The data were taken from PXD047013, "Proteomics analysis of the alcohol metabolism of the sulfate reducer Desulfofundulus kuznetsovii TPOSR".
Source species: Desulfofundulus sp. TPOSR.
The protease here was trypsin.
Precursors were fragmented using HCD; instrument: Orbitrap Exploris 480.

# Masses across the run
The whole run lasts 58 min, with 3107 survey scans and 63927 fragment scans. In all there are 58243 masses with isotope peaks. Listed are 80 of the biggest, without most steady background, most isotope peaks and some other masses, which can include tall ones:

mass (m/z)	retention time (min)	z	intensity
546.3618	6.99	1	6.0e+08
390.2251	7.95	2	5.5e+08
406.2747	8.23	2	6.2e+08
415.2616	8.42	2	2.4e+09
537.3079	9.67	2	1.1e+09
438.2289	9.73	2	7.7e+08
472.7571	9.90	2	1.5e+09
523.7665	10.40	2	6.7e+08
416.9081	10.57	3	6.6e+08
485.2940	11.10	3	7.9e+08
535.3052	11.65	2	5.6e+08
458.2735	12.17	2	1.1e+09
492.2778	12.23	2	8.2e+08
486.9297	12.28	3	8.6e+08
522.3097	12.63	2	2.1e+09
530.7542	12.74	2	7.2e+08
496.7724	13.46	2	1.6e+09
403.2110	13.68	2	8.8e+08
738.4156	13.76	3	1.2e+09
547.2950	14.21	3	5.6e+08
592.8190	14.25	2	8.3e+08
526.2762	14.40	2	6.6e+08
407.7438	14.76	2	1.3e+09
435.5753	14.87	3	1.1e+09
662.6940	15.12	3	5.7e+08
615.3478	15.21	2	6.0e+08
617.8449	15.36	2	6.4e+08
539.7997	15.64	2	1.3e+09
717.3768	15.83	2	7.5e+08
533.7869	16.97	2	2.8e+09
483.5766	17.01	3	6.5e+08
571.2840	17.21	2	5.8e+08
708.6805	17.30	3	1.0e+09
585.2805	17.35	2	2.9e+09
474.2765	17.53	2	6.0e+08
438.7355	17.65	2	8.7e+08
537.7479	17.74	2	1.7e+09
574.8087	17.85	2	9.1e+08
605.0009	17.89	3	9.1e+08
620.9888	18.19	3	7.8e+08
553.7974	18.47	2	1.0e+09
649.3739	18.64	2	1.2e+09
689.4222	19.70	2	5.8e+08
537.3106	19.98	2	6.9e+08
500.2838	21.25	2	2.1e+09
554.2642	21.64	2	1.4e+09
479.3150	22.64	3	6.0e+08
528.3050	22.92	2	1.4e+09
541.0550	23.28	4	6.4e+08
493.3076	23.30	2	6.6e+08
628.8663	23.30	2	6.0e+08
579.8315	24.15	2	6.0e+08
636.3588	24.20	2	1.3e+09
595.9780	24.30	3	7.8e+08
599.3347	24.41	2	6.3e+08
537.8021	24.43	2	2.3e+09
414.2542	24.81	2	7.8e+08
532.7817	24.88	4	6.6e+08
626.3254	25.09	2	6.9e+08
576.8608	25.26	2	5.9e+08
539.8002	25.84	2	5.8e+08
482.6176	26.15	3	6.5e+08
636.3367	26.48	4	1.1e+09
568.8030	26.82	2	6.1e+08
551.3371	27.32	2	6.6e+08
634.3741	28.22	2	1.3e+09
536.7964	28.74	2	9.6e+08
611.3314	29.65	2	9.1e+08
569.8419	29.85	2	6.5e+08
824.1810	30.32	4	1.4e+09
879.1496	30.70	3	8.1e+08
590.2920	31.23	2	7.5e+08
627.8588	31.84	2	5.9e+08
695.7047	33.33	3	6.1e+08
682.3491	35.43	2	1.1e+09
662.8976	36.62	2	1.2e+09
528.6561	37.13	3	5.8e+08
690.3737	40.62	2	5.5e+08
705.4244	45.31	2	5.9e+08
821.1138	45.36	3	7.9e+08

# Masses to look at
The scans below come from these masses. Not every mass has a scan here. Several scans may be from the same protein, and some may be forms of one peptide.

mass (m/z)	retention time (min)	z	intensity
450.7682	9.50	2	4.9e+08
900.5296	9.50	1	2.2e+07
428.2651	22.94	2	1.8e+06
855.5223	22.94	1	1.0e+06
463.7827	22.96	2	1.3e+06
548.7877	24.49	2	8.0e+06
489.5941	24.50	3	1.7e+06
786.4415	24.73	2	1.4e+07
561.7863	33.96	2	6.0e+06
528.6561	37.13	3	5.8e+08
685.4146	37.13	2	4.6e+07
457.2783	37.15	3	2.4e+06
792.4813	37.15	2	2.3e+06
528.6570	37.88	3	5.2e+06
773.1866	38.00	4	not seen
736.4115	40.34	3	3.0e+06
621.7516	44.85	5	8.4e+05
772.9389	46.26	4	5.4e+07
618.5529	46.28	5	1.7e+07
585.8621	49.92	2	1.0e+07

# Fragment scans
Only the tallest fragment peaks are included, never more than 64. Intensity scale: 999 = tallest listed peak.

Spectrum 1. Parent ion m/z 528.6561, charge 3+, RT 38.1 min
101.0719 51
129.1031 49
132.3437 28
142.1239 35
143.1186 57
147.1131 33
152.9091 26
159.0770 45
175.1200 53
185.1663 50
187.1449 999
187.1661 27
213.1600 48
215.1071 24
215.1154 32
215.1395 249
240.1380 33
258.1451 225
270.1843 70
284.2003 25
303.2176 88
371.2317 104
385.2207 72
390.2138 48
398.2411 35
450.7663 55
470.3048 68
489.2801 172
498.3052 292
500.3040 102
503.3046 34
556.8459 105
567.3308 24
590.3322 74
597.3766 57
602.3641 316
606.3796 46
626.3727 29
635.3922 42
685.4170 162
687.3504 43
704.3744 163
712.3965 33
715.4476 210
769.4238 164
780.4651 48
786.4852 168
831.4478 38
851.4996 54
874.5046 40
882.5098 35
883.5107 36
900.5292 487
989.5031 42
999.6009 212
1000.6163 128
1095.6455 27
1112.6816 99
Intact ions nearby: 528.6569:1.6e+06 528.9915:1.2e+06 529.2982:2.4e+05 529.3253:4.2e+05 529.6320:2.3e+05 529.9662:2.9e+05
Hits:
* TLTGVLVNAIIGEKR, very high
Source protein: sulfate adenylyltransferase (SAMN02745219_03055, A0A1M6L4S9, Desulfofundulus thermosubterraneus)
Peak labels:
159.08: TG internal
175.12: y1
185.17: VL-CO internal
187.14: a2
213.16: VL internal
215.14: b2
258.15: EK internal
270.18: GVL internal
284.20: IIG internal
303.22: y2
371.23: LTGV internal
398.24: LVNA internal
450.77: y8++
489.28: y4
500.30: y9++
556.85: y10++
597.38: y11-H2O++
602.36: y5
606.38: y11++
626.37: y12-NH3++
685.42: y13++
715.45: y6
780.47: b8-H2O
786.49: y7
851.50: b9-H2O
882.51: y8-H2O
883.51: y8-NH3
900.53: y8
999.60: y9
1095.65: y10-NH3
1112.68: y10
Likely also present: RDILVDGLNSLGWK [z=3] - y1 147.11, b3 385.22, y3 390.21, b4 498.31, y5 590.33, y6 704.37, b6 712.40, b7 769.42, y9 989.50

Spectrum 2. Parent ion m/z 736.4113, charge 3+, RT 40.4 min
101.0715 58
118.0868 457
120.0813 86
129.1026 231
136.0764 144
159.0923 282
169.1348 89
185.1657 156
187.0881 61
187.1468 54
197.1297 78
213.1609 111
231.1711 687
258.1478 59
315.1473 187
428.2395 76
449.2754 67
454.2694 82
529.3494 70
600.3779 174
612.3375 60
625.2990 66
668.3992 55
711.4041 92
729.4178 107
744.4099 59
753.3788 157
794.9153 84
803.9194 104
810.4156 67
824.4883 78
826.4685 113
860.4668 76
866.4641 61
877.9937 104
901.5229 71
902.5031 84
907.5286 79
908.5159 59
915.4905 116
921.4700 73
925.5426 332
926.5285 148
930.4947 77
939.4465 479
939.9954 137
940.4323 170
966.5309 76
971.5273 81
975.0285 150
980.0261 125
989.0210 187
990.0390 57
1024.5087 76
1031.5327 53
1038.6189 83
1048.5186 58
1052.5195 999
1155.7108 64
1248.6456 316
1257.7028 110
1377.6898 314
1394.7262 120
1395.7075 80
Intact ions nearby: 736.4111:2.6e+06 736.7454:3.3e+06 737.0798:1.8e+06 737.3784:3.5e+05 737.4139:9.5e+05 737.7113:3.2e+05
Hits:
* GAWLSTHGELPVEKTLTGVLV, very high
Source protein: sulfate adenylyltransferase (SAMN02745219_03055, A0A1M6L4S9, Desulfofundulus thermosubterraneus)
Peak labels:
101.07: a2
118.09: y1
159.09: imm. W
169.13: PV-CO internal
197.13: PV internal
213.16: y2-H2O
231.17: y2
258.15: EK internal
315.15: b3
428.24: b4
454.27: PVEK internal
668.40: PVEKTL internal
753.38: b7
794.92: b15-H2O++
803.92: b15++
860.47: b16++
930.49: b18-H2O++
939.45: b9
980.03: b19-H2O++
989.02: b19++
1052.52: b10
1155.71: y11
1248.65: b12
1377.69: b13

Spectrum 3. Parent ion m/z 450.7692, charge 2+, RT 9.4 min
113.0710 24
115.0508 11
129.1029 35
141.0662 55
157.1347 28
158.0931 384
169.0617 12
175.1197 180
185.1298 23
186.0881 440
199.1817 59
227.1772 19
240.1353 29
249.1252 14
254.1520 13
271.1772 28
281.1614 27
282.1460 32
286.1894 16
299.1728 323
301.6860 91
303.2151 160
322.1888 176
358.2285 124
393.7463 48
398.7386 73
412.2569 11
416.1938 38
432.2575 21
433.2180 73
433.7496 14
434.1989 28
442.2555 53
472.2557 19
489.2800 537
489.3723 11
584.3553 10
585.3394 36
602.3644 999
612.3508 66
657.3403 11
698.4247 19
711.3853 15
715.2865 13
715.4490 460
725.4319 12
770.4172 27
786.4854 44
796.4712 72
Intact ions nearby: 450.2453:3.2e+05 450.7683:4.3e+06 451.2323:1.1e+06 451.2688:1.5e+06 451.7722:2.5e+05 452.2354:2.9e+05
Relative to scan 1, this peptide measures about 683.42 Da lighter. The peaks in common include that scan's y1, y2, y4, y5, y6 and y7.
Hits:
* NAIIGEKR, very high
Source protein: sulfate adenylyltransferase (SAMN02745219_03055, A0A1M6L4S9, Desulfofundulus thermosubterraneus)
Peak labels:
157.13: AI-CO internal
158.09: a2
169.06: b2-NH3
175.12: y1
185.13: AI internal
186.09: b2
199.18: II-CO internal
227.18: II internal
271.18: a3
281.16: b3-H2O
282.15: b3-NH3
286.19: y2-NH3
299.17: b3
301.69: y5++
303.22: y2
358.23: y6++
393.75: y7++
412.26: b4
432.26: y3
442.26: precursor-NH3++
472.26: y4-NH3
489.28: y4
584.36: y5-H2O
585.34: y5-NH3
602.36: y5
698.42: y6-NH3
715.45: y6
786.49: y7

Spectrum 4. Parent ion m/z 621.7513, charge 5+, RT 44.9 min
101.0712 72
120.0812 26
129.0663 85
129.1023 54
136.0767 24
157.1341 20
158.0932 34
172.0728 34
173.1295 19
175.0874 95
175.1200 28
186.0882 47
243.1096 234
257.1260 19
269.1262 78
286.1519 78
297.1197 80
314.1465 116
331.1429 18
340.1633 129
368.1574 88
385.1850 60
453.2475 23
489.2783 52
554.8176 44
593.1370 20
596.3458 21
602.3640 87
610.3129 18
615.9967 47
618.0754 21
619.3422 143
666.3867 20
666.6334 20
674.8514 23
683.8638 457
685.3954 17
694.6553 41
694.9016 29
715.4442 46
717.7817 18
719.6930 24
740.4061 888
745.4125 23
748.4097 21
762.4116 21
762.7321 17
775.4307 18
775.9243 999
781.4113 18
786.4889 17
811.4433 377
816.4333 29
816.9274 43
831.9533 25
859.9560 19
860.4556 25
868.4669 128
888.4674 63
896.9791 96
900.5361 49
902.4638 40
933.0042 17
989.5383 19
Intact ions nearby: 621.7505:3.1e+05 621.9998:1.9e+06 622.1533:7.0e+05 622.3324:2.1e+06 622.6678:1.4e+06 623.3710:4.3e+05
Hits:
* GAW(+15.99)LSTHGELPVEKTLTGVLVNAIIGEKR, very low
Source protein: sulfate adenylyltransferase (SAMN02745219_03055, A0A1M6L4S9, Desulfofundulus thermosubterraneus), if the peptide is right
Peak labels:
101.07: a2
129.07: b2
158.09: y1-NH3
175.12: y1
331.14: b3
385.19: b7++
489.28: y4
602.36: y5
715.44: y6
786.49: y7
859.96: b16-NH3++
860.46: b16-NH3++ isotope
868.47: b16++
900.54: y8

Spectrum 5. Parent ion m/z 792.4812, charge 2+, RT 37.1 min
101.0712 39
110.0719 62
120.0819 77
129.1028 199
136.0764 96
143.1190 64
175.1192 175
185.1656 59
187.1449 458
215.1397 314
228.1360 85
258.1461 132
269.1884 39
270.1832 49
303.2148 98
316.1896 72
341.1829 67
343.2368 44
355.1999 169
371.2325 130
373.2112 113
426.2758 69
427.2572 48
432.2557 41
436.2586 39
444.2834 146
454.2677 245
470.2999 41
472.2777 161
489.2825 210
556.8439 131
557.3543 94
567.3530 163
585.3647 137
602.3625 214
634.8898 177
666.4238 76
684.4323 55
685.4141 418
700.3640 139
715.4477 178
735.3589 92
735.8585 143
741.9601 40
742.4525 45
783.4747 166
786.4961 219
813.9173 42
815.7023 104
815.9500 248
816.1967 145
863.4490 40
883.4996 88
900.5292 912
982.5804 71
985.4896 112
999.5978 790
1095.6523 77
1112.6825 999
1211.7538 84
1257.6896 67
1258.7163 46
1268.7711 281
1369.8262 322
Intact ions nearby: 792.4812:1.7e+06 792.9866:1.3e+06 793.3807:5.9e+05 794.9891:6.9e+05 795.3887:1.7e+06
Same neutral mass as scan 1, in a different charge state. The peaks in common include scan 1's y4, y5, y6, y8, y9, y10, y10++ and y13++.
Hits:
* TLTGVLVNAIIGEKR, very high
Source protein: sulfate adenylyltransferase (SAMN02745219_03055, A0A1M6L4S9, Desulfofundulus thermosubterraneus)
Peak labels:
175.12: y1
187.14: a2
215.14: b2
258.15: EK internal
270.18: GVL internal
303.21: y2
316.19: b3
355.20: b4-H2O
371.23: LTGV internal
373.21: b4
426.28: VLVN internal
432.26: y3
444.28: a5
454.27: b5-H2O
472.28: b5
489.28: y4
556.84: y10++
567.35: b6-H2O
585.36: b6
602.36: y5
634.89: y12++
666.42: b7-H2O
684.43: b7
685.41: y13++
715.45: y6
741.96: y14++
783.47: precursor-H2O++
883.50: y8-NH3
900.53: y8
999.60: y9
1095.65: y10-NH3
1112.68: y10
1211.75: y11
1268.77: y12
1369.83: y13

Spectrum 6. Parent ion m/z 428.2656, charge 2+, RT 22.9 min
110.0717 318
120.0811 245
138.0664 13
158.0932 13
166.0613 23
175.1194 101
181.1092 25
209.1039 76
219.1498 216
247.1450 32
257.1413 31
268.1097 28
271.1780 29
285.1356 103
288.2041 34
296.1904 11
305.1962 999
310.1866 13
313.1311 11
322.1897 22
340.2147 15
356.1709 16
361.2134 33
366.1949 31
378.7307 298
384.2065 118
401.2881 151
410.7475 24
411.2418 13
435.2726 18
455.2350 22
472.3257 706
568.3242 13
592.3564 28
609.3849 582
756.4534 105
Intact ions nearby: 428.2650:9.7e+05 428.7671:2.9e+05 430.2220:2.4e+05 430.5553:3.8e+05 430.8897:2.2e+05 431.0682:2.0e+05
Hits:
* VFHAILR, very high
Source protein: sulfate adenylyltransferase (SAMN02745219_03055, A0A1M6L4S9, Desulfofundulus thermosubterraneus)
Peak labels:
110.07: imm. H
120.08: imm. F
158.09: y1-NH3
175.12: y1
181.11: HA-CO internal
209.10: HA internal
219.15: a2
247.15: b2
257.14: FH-CO internal
271.18: y2-NH3
285.14: FH internal
288.20: y2
305.20: y5++
322.19: HAI internal
356.17: FHA internal
366.19: b3-H2O
378.73: y6++
384.21: b3
401.29: y3
435.27: HAIL internal
472.33: y4
568.32: b5
592.36: y5-NH3
609.38: y5
756.45: y6

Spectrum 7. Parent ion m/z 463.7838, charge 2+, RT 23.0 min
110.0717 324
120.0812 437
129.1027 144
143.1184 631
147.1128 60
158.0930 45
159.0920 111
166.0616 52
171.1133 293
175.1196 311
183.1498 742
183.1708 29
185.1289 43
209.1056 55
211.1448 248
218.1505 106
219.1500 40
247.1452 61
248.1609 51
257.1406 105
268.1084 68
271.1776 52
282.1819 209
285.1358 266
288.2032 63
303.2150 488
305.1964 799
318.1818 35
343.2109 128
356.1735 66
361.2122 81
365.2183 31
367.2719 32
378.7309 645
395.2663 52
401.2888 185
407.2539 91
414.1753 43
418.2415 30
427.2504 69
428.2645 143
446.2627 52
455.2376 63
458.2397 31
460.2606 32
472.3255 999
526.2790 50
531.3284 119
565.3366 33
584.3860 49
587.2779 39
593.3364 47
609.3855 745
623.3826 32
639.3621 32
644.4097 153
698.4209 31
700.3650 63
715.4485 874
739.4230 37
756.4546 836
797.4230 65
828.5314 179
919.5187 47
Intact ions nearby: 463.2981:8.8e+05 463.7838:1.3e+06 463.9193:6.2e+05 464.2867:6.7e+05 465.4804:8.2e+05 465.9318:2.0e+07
Compared with scan 6, this peptide measures about 71.04 Da heavier. The two peak together, so the shorter may have broken off the longer in the ion source. Recurring here: scan 6's y1, y2, y3, y4, y5, y5++, y6 and y6++. Shifted by that mass: scan 6's b2 to 318.18 (b3 here), b3 to 455.24 (b4 here), b5 to 639.36 (b6 here).
Hits:
* AVFHAILR, very high
Source protein: sulfate adenylyltransferase (SAMN02745219_03055, A0A1M6L4S9, Desulfofundulus thermosubterraneus)
Peak labels:
110.07: imm. H
120.08: imm. F
143.12: a2
158.09: y1-NH3
171.11: b2
175.12: y1
185.13: AI internal
209.11: HA internal
219.15: VF-CO internal
247.15: VF internal
257.14: FH-CO internal
271.18: y2-NH3
285.14: FH internal
288.20: y2
305.20: y5++
318.18: b3
356.17: FHA internal
378.73: y6++
401.29: y3
428.26: y7++
455.24: b4
472.33: y4
526.28: b5
609.39: y5
639.36: b6
739.42: y6-NH3
756.45: y6

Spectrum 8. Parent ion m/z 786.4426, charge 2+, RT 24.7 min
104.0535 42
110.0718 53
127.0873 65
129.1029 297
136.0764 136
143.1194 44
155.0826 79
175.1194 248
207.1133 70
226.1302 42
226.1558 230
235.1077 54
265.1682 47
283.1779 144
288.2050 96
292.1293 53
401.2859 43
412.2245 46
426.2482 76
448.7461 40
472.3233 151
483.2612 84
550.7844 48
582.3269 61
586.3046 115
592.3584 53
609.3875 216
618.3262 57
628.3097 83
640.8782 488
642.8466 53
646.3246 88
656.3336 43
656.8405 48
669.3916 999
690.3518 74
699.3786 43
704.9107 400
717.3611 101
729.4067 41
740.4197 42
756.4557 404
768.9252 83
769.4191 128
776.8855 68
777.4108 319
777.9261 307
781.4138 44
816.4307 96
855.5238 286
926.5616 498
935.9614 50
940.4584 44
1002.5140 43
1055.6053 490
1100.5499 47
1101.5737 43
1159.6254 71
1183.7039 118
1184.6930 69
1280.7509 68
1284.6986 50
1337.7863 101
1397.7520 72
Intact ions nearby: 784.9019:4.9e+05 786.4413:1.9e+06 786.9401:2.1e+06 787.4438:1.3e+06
Relative to scan 7, this peptide measures about 645.32 Da heavier. The peaks in common include that scan's y1, y2, y3, y4, y5 and y6. Shifted by that mass: that scan's b2 to 816.43 (b8 here), b4 to 1100.55 (b10 here), b6 to 1284.70 (b12 here).
Hits:
* YAGPKEAVFHAILR, very high
Source protein: sulfate adenylyltransferase (SAMN02745219_03055, A0A1M6L4S9, Desulfofundulus thermosubterraneus)
Peak labels:
110.07: imm. H
127.09: GP-CO internal
136.08: imm. Y
155.08: GP internal
175.12: y1
207.11: a2
226.16: PK internal
235.11: b2
283.18: GPK internal
288.21: y2
292.13: b3
401.29: y3
412.22: GPKE internal
472.32: y4
550.78: b10++
586.30: b11++
592.36: y10++
609.39: y5
618.33: a6
628.31: b6-H2O
640.88: y11++
642.85: b12++
646.32: b6
669.39: y12++
699.38: b13++
704.91: y13++
717.36: b7
756.46: y6
777.93: precursor-NH3++
816.43: b8
855.52: y7
926.56: y8
1055.61: y9
1100.55: b10
1183.70: y10
1280.75: y11
1284.70: b12
1337.79: y12
1397.75: b13

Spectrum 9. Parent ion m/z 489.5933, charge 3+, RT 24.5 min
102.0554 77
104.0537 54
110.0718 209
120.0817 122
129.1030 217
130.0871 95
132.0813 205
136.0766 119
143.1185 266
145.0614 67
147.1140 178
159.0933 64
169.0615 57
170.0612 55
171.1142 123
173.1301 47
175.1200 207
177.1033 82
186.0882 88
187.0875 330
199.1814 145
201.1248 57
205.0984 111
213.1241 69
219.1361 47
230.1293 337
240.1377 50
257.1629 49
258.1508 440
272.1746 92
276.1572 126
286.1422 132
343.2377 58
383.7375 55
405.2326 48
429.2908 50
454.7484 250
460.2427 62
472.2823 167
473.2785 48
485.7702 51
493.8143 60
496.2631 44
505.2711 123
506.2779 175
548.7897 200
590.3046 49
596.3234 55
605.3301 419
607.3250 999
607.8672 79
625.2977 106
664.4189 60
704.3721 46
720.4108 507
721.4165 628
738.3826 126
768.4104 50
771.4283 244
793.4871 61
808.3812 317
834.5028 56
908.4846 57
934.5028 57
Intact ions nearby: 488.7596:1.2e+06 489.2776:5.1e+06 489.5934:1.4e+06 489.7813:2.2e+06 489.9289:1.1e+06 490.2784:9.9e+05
Hits:
* AWLSTHGELPVEK, very high
Source protein: sulfate adenylyltransferase (SAMN02745219_03055, A0A1M6L4S9, Desulfofundulus thermosubterraneus)
Peak labels:
102.06: imm. E
110.07: imm. H
129.10: y1-H2O
130.09: y1-NH3
147.11: y1
159.09: imm. W
230.13: a2
258.15: y2-H2O
276.16: y2
454.75: y8++
472.28: y4
496.26: y9-H2O++
505.27: y9++
548.79: y10++
596.32: b11++
605.33: y11++
771.43: y7
908.48: y8

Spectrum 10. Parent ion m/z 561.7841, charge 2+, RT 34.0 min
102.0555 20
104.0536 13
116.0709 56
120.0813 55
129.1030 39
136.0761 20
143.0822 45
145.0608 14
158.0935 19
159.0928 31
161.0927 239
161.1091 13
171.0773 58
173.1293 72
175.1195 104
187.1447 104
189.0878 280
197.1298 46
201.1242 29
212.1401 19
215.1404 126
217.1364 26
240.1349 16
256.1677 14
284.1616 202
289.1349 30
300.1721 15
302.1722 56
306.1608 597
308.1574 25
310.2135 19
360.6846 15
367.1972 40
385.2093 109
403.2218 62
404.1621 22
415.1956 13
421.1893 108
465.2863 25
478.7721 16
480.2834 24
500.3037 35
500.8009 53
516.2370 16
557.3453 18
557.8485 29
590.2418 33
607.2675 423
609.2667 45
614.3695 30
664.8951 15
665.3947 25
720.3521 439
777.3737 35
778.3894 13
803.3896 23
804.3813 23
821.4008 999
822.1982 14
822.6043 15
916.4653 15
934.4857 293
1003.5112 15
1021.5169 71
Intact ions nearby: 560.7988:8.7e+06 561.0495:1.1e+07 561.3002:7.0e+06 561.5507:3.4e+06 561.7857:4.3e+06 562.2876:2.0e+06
Hits:
* TSITLWDMR, very high
Source protein: sulfate adenylyltransferase (SAMN02745219_03055, A0A1M6L4S9, Desulfofundulus thermosubterraneus)
Peak labels:
104.05: imm. M
158.09: y1-NH3
159.09: imm. W
161.09: a2
171.08: b2-H2O
173.13: SI-CO internal
175.12: y1
187.14: IT-CO internal
189.09: b2
197.13: IT-H2O internal
201.12: SI internal
215.14: IT internal
284.16: b3-H2O
289.13: y2-NH3
300.17: LW internal
302.17: b3
306.16: y2
385.21: b4-H2O
403.22: b4
404.16: y3-NH3
421.19: y3
590.24: y4-NH3
607.27: y4
720.35: y5
803.39: y6-H2O
804.38: y6-NH3
821.40: y6
934.49: y7
1003.51: y8-H2O
1021.52: y8

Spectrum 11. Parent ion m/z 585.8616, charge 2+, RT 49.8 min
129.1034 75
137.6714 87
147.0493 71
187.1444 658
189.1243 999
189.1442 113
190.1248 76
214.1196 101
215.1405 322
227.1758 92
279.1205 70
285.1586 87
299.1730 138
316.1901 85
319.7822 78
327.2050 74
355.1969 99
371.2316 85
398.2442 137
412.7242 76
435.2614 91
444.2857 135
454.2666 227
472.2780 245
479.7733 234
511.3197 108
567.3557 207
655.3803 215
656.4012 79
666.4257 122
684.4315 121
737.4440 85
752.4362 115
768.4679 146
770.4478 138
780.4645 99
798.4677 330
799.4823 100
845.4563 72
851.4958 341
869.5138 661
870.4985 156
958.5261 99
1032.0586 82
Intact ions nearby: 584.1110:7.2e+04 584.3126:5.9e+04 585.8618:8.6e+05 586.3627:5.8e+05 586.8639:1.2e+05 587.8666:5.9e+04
Compared with scan 5, the neutral mass is about 413.24 Da lighter. Shared peaks include that scan's b2, b3, b5 and b7. Shifted by that mass: that scan's y5 to 189.12 (y2 here).
Hits:
* TLTGVLVNAIIG, very high
Source protein: sulfate adenylyltransferase (SAMN02745219_03055, A0A1M6L4S9, Desulfofundulus thermosubterraneus)
Peak labels:
187.14: a2
189.12: y2
214.12: VN internal
215.14: b2
227.18: II internal
285.16: VNA internal
299.17: NAI internal
316.19: b3
327.21: LVN internal
355.20: b4-H2O
371.23: LTGV internal
398.24: LVNA internal
444.29: a5
454.27: b5-H2O
472.28: b5
567.36: b6-H2O
666.43: b7-H2O
684.43: b7
780.46: b8-H2O
798.47: b8
851.50: b9-H2O
869.51: b9

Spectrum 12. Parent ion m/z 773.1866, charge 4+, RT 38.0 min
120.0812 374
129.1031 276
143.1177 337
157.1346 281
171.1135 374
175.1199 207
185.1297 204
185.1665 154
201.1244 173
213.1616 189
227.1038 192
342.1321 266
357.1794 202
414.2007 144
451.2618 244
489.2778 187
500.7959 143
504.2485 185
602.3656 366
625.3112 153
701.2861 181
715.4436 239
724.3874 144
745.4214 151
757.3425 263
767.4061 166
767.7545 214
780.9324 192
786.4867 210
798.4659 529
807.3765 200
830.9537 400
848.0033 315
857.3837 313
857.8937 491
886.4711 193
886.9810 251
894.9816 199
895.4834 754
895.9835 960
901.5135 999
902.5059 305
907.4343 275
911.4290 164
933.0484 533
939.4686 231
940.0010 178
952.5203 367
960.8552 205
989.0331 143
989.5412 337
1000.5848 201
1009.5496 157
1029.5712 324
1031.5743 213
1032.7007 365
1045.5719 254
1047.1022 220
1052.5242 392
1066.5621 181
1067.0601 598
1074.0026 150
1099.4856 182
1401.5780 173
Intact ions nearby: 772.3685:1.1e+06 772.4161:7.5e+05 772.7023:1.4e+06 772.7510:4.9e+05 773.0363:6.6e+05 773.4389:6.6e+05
Relative to scan 2, this peptide measures about 882.51 Da heavier. The peaks in common include that scan's b10 and b19++. Moved by the same mass: scan 2's y1 to 1000.58 (y9 here).
Hits:
* GAWLSTHGELPVEKTLTGVLVN(+0.98)AIIGEKR, high
Source protein: sulfate adenylyltransferase (SAMN02745219_03055, A0A1M6L4S9, Desulfofundulus thermosubterraneus)
Peak labels:
175.12: y1
451.26: y8++
489.28: y4
500.80: y9++
602.37: y5
715.44: y6
786.49: y7
901.51: y8
989.03: b19++
1000.58: y9
1045.57: b20++
1052.52: b10

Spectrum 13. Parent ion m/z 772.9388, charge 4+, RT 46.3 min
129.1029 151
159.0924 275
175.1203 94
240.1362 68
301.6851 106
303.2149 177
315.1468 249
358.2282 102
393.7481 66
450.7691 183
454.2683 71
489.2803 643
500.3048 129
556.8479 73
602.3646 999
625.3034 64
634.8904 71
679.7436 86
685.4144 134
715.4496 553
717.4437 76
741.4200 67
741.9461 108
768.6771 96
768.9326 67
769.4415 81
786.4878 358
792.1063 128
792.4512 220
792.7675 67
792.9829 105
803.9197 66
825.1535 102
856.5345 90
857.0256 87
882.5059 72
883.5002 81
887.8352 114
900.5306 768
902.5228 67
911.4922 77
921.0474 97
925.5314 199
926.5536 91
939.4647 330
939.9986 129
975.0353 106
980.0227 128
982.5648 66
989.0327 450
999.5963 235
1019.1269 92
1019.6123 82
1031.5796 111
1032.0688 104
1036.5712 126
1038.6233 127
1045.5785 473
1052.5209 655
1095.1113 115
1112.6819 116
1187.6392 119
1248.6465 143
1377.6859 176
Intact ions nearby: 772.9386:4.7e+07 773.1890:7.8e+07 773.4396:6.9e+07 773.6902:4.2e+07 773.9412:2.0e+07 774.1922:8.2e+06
Relative to scan 12, the neutral mass is about 0.99 Da lighter. The peaks in common include scan 12's b10, b19++, b20++, y1, y4, y5, y6 and y7. Shifted by that mass, divided by the ion's charge: scan 12's y8 to 900.53, y8++ to 450.77, y9 to 999.60, y9++ to 500.30.
Hits:
* GAWLSTHGELPVEKTLTGVLVNAIIGEKR, very high
Source protein: sulfate adenylyltransferase (SAMN02745219_03055, A0A1M6L4S9, Desulfofundulus thermosubterraneus)
Peak labels:
159.09: imm. W
175.12: y1
301.69: y5++
303.21: y2
315.15: b3
358.23: y6++
393.75: y7++
450.77: y8++
454.27: PVEK internal
489.28: y4
500.30: y9++
556.85: y10++
602.36: y5
634.89: y12++
679.74: y19+++
685.41: y13++
715.45: y6
717.44: y20+++
741.95: y14++
768.68: precursor-NH3++++
768.93: precursor-NH3++++ isotope
786.49: y7
792.11: b23+++
803.92: b15++
825.15: y23+++
856.53: y16++
882.51: y8-H2O
883.50: y8-NH3
887.84: y25+++
900.53: y8
921.05: y17++
925.53: y26+++
980.02: b19-H2O++
982.56: y9-NH3
989.03: b19++
999.60: y9
1019.13: y19++
1036.57: b20-H2O++
1045.58: b20++
1052.52: b10
1095.11: b21++
1112.68: y10
1187.64: b23++
1248.65: b12
1377.69: b13

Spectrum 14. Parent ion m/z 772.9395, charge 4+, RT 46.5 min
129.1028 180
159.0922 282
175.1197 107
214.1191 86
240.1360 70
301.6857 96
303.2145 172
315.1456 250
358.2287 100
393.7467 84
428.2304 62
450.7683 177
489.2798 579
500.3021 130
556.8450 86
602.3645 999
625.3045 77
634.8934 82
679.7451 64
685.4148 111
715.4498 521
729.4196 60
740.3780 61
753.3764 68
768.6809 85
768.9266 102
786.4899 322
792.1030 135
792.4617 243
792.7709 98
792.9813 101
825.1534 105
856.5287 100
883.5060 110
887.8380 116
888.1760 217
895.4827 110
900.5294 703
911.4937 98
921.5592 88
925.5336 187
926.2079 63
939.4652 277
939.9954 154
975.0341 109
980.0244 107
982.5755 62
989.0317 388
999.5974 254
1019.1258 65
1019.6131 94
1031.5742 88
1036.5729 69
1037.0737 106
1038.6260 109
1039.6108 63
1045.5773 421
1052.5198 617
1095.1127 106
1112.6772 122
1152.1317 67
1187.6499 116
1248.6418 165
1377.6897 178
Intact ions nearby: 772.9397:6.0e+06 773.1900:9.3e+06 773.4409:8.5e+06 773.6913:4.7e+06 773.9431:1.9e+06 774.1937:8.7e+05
The same precursor as scan 13 and at about the same time. Recurring here: that scan's y10++, y12++, y13++, y16++, y19+++, y23+++, y25+++ and y26+++.
Hits:
* GAWLSTHGELPVEKTLTGVLVNAIIGEKR, very high
Source protein: sulfate adenylyltransferase (SAMN02745219_03055, A0A1M6L4S9, Desulfofundulus thermosubterraneus)
Peak labels:
159.09: imm. W
175.12: y1
214.12: VN internal
301.69: y5++
303.21: y2
315.15: b3
358.23: y6++
393.75: y7++
428.23: b4
450.77: y8++
489.28: y4
500.30: y9++
556.85: y10++
602.36: y5
634.89: y12++
679.75: y19+++
685.41: y13++
715.45: y6
753.38: b7
768.68: precursor-NH3++++
768.93: precursor-NH3++++ isotope
786.49: y7
792.10: b23+++
825.15: y23+++
856.53: y16++
883.51: y8-NH3
887.84: y25+++
888.18: y25+++ isotope
900.53: y8
925.53: y26+++
980.02: b19-H2O++
982.58: y9-NH3
989.03: b19++
999.60: y9
1036.57: b20-H2O++
1037.07: b20-H2O++ isotope
1045.58: b20++
1052.52: b10
1095.11: b21++
1112.68: y10
1152.13: b22++
1187.65: b23++
1248.64: b12
1377.69: b13

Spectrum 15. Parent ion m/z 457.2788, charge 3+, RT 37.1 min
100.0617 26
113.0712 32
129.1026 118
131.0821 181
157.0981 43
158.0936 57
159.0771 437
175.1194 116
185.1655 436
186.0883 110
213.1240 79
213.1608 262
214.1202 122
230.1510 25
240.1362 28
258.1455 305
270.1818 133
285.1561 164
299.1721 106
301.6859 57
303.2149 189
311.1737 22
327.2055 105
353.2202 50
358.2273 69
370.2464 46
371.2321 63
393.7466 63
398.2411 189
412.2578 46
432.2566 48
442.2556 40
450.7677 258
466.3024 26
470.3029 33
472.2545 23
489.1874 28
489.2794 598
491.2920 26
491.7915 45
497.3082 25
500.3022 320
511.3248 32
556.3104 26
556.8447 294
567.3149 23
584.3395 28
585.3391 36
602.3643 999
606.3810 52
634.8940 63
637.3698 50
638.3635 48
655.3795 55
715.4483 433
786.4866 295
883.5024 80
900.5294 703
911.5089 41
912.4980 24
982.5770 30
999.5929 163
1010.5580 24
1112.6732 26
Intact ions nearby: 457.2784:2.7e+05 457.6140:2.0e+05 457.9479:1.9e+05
Compared with scan 1, the neutral mass is about 214.13 Da lighter. Shared peaks include scan 1's y7, y8, y8++, y9, y9++, y10, y10++ and y11++.
Hits:
* TGVLVNAIIGEKR, very high
Source protein: sulfate adenylyltransferase (SAMN02745219_03055, A0A1M6L4S9, Desulfofundulus thermosubterraneus)
Peak labels:
129.10: GV-CO internal
131.08: a2
157.10: GV internal
158.09: y1-NH3
159.08: b2
175.12: y1
185.17: VL-CO internal
186.09: NA internal
213.16: VL internal
214.12: VN internal
230.15: a3
240.14: b3-H2O
258.15: b3
270.18: GVL internal
285.16: VNA internal
299.17: NAI internal
301.69: y5++
303.21: y2
327.21: LVN internal
353.22: b4-H2O
358.23: y6++
371.23: b4
393.75: y7++
398.24: LVNA internal
412.26: NAII internal
432.26: y3
442.26: y8-NH3++
450.77: y8++
470.30: b5
472.25: y4-NH3
489.28: y4
491.29: y9-H2O++
491.79: y9-NH3++
500.30: y9++
556.84: y10++
567.31: b6-NH3
584.34: b6
585.34: y5-NH3
602.36: y5
606.38: y11++
634.89: y12++
637.37: b7-H2O
655.38: b7
715.45: y6
786.49: y7
883.50: y8-NH3
900.53: y8
982.58: y9-NH3
999.59: y9
1112.67: y10

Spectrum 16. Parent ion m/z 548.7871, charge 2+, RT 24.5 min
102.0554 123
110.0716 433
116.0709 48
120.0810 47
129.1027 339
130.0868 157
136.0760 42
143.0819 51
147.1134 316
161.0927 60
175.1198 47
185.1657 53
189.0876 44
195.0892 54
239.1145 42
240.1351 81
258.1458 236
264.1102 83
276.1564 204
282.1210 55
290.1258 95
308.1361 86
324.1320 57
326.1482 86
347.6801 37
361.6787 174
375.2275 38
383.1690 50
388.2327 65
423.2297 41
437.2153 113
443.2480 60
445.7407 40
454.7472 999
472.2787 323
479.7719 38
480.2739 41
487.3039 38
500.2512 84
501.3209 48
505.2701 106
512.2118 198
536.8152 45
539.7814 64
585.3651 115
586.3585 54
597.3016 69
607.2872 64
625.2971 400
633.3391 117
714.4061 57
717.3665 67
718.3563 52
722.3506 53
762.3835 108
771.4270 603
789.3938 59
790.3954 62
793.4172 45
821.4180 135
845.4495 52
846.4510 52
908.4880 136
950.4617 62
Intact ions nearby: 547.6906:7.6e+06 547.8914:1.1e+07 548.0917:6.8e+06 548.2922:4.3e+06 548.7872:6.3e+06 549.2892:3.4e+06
Against scan 9, this peptide measures about 370.20 Da lighter. The two peak together, so the shorter may have broken off the longer in the ion source. The peaks in common include scan 9's y1, y2, y4, y7, y8, y8++ and y9++.
Hits:
* STHGELPVEK, very high
Source protein: sulfate adenylyltransferase (SAMN02745219_03055, A0A1M6L4S9, Desulfofundulus thermosubterraneus)
Peak labels:
102.06: imm. E
110.07: imm. H
129.10: y1-H2O
130.09: y1-NH3
147.11: y1
161.09: a2
189.09: b2
195.09: HG internal
239.11: TH internal
258.15: y2-H2O
276.16: y2
308.14: b3-H2O
324.13: HGE internal
326.15: b3
361.68: b7++
375.23: y3
383.17: b4
437.22: HGEL internal
445.74: y8-H2O++
454.75: y8++
472.28: y4
505.27: y9++
512.21: b5
539.78: precursor-H2O++
585.37: y5
597.30: a6
607.29: b6-H2O
625.30: b6
714.41: y6
722.35: b7
771.43: y7
821.42: b8
908.49: y8
950.46: b9

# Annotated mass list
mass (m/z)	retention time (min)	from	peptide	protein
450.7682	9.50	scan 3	NAIIGEKR	sulfate adenylyltransferase (A0A1M6L4S9)
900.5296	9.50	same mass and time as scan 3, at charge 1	NAIIGEKR	sulfate adenylyltransferase (A0A1M6L4S9)
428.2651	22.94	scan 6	VFHAILR	sulfate adenylyltransferase (A0A1M6L4S9)
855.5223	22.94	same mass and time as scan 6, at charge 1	VFHAILR	sulfate adenylyltransferase (A0A1M6L4S9)
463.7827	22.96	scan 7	AVFHAILR	sulfate adenylyltransferase (A0A1M6L4S9)
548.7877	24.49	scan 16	STHGELPVEK	sulfate adenylyltransferase (A0A1M6L4S9)
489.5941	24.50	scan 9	AWLSTHGELPVEK	sulfate adenylyltransferase (A0A1M6L4S9)
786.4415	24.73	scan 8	YAGPKEAVFHAILR	sulfate adenylyltransferase (A0A1M6L4S9)
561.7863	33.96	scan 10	TSITLWDMR	sulfate adenylyltransferase (A0A1M6L4S9)
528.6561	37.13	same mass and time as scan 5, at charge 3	TLTGVLVNAIIGEKR	sulfate adenylyltransferase (A0A1M6L4S9)
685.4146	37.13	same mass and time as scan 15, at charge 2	TGVLVNAIIGEKR	sulfate adenylyltransferase (A0A1M6L4S9)
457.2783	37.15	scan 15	TGVLVNAIIGEKR	sulfate adenylyltransferase (A0A1M6L4S9)
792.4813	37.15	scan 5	TLTGVLVNAIIGEKR	sulfate adenylyltransferase (A0A1M6L4S9)
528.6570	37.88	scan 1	TLTGVLVNAIIGEKR	sulfate adenylyltransferase (A0A1M6L4S9)
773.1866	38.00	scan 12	GAWLSTHGELPVEKTLTGVLVN(+0.98)AIIGEKR	sulfate adenylyltransferase (A0A1M6L4S9)
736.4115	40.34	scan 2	GAWLSTHGELPVEKTLTGVLV	sulfate adenylyltransferase (A0A1M6L4S9)
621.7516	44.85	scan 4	GAW(+15.99)LSTHGELPVEKTLTGVLVNAIIGEKR (only a guess)	sulfate adenylyltransferase (A0A1M6L4S9), if the peptide is right
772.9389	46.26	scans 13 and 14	GAWLSTHGELPVEKTLTGVLVNAIIGEKR	sulfate adenylyltransferase (A0A1M6L4S9)
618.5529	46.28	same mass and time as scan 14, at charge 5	GAWLSTHGELPVEKTLTGVLVNAIIGEKR	sulfate adenylyltransferase (A0A1M6L4S9)
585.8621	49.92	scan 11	TLTGVLVNAIIG	sulfate adenylyltransferase (A0A1M6L4S9)

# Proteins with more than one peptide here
- Scans 1, 2, 3, 5, 6, 7, 8, 9, 10, 11, 12, 13, 14, 15 and 16: 12 peptides of sulfate adenylyltransferase (SAMN02745219_03055, A0A1M6L4S9, Desulfofundulus thermosubterraneus). These scans cover residues 208-236 and 265-287 of its 420 residues. Scan 4 may belong here too.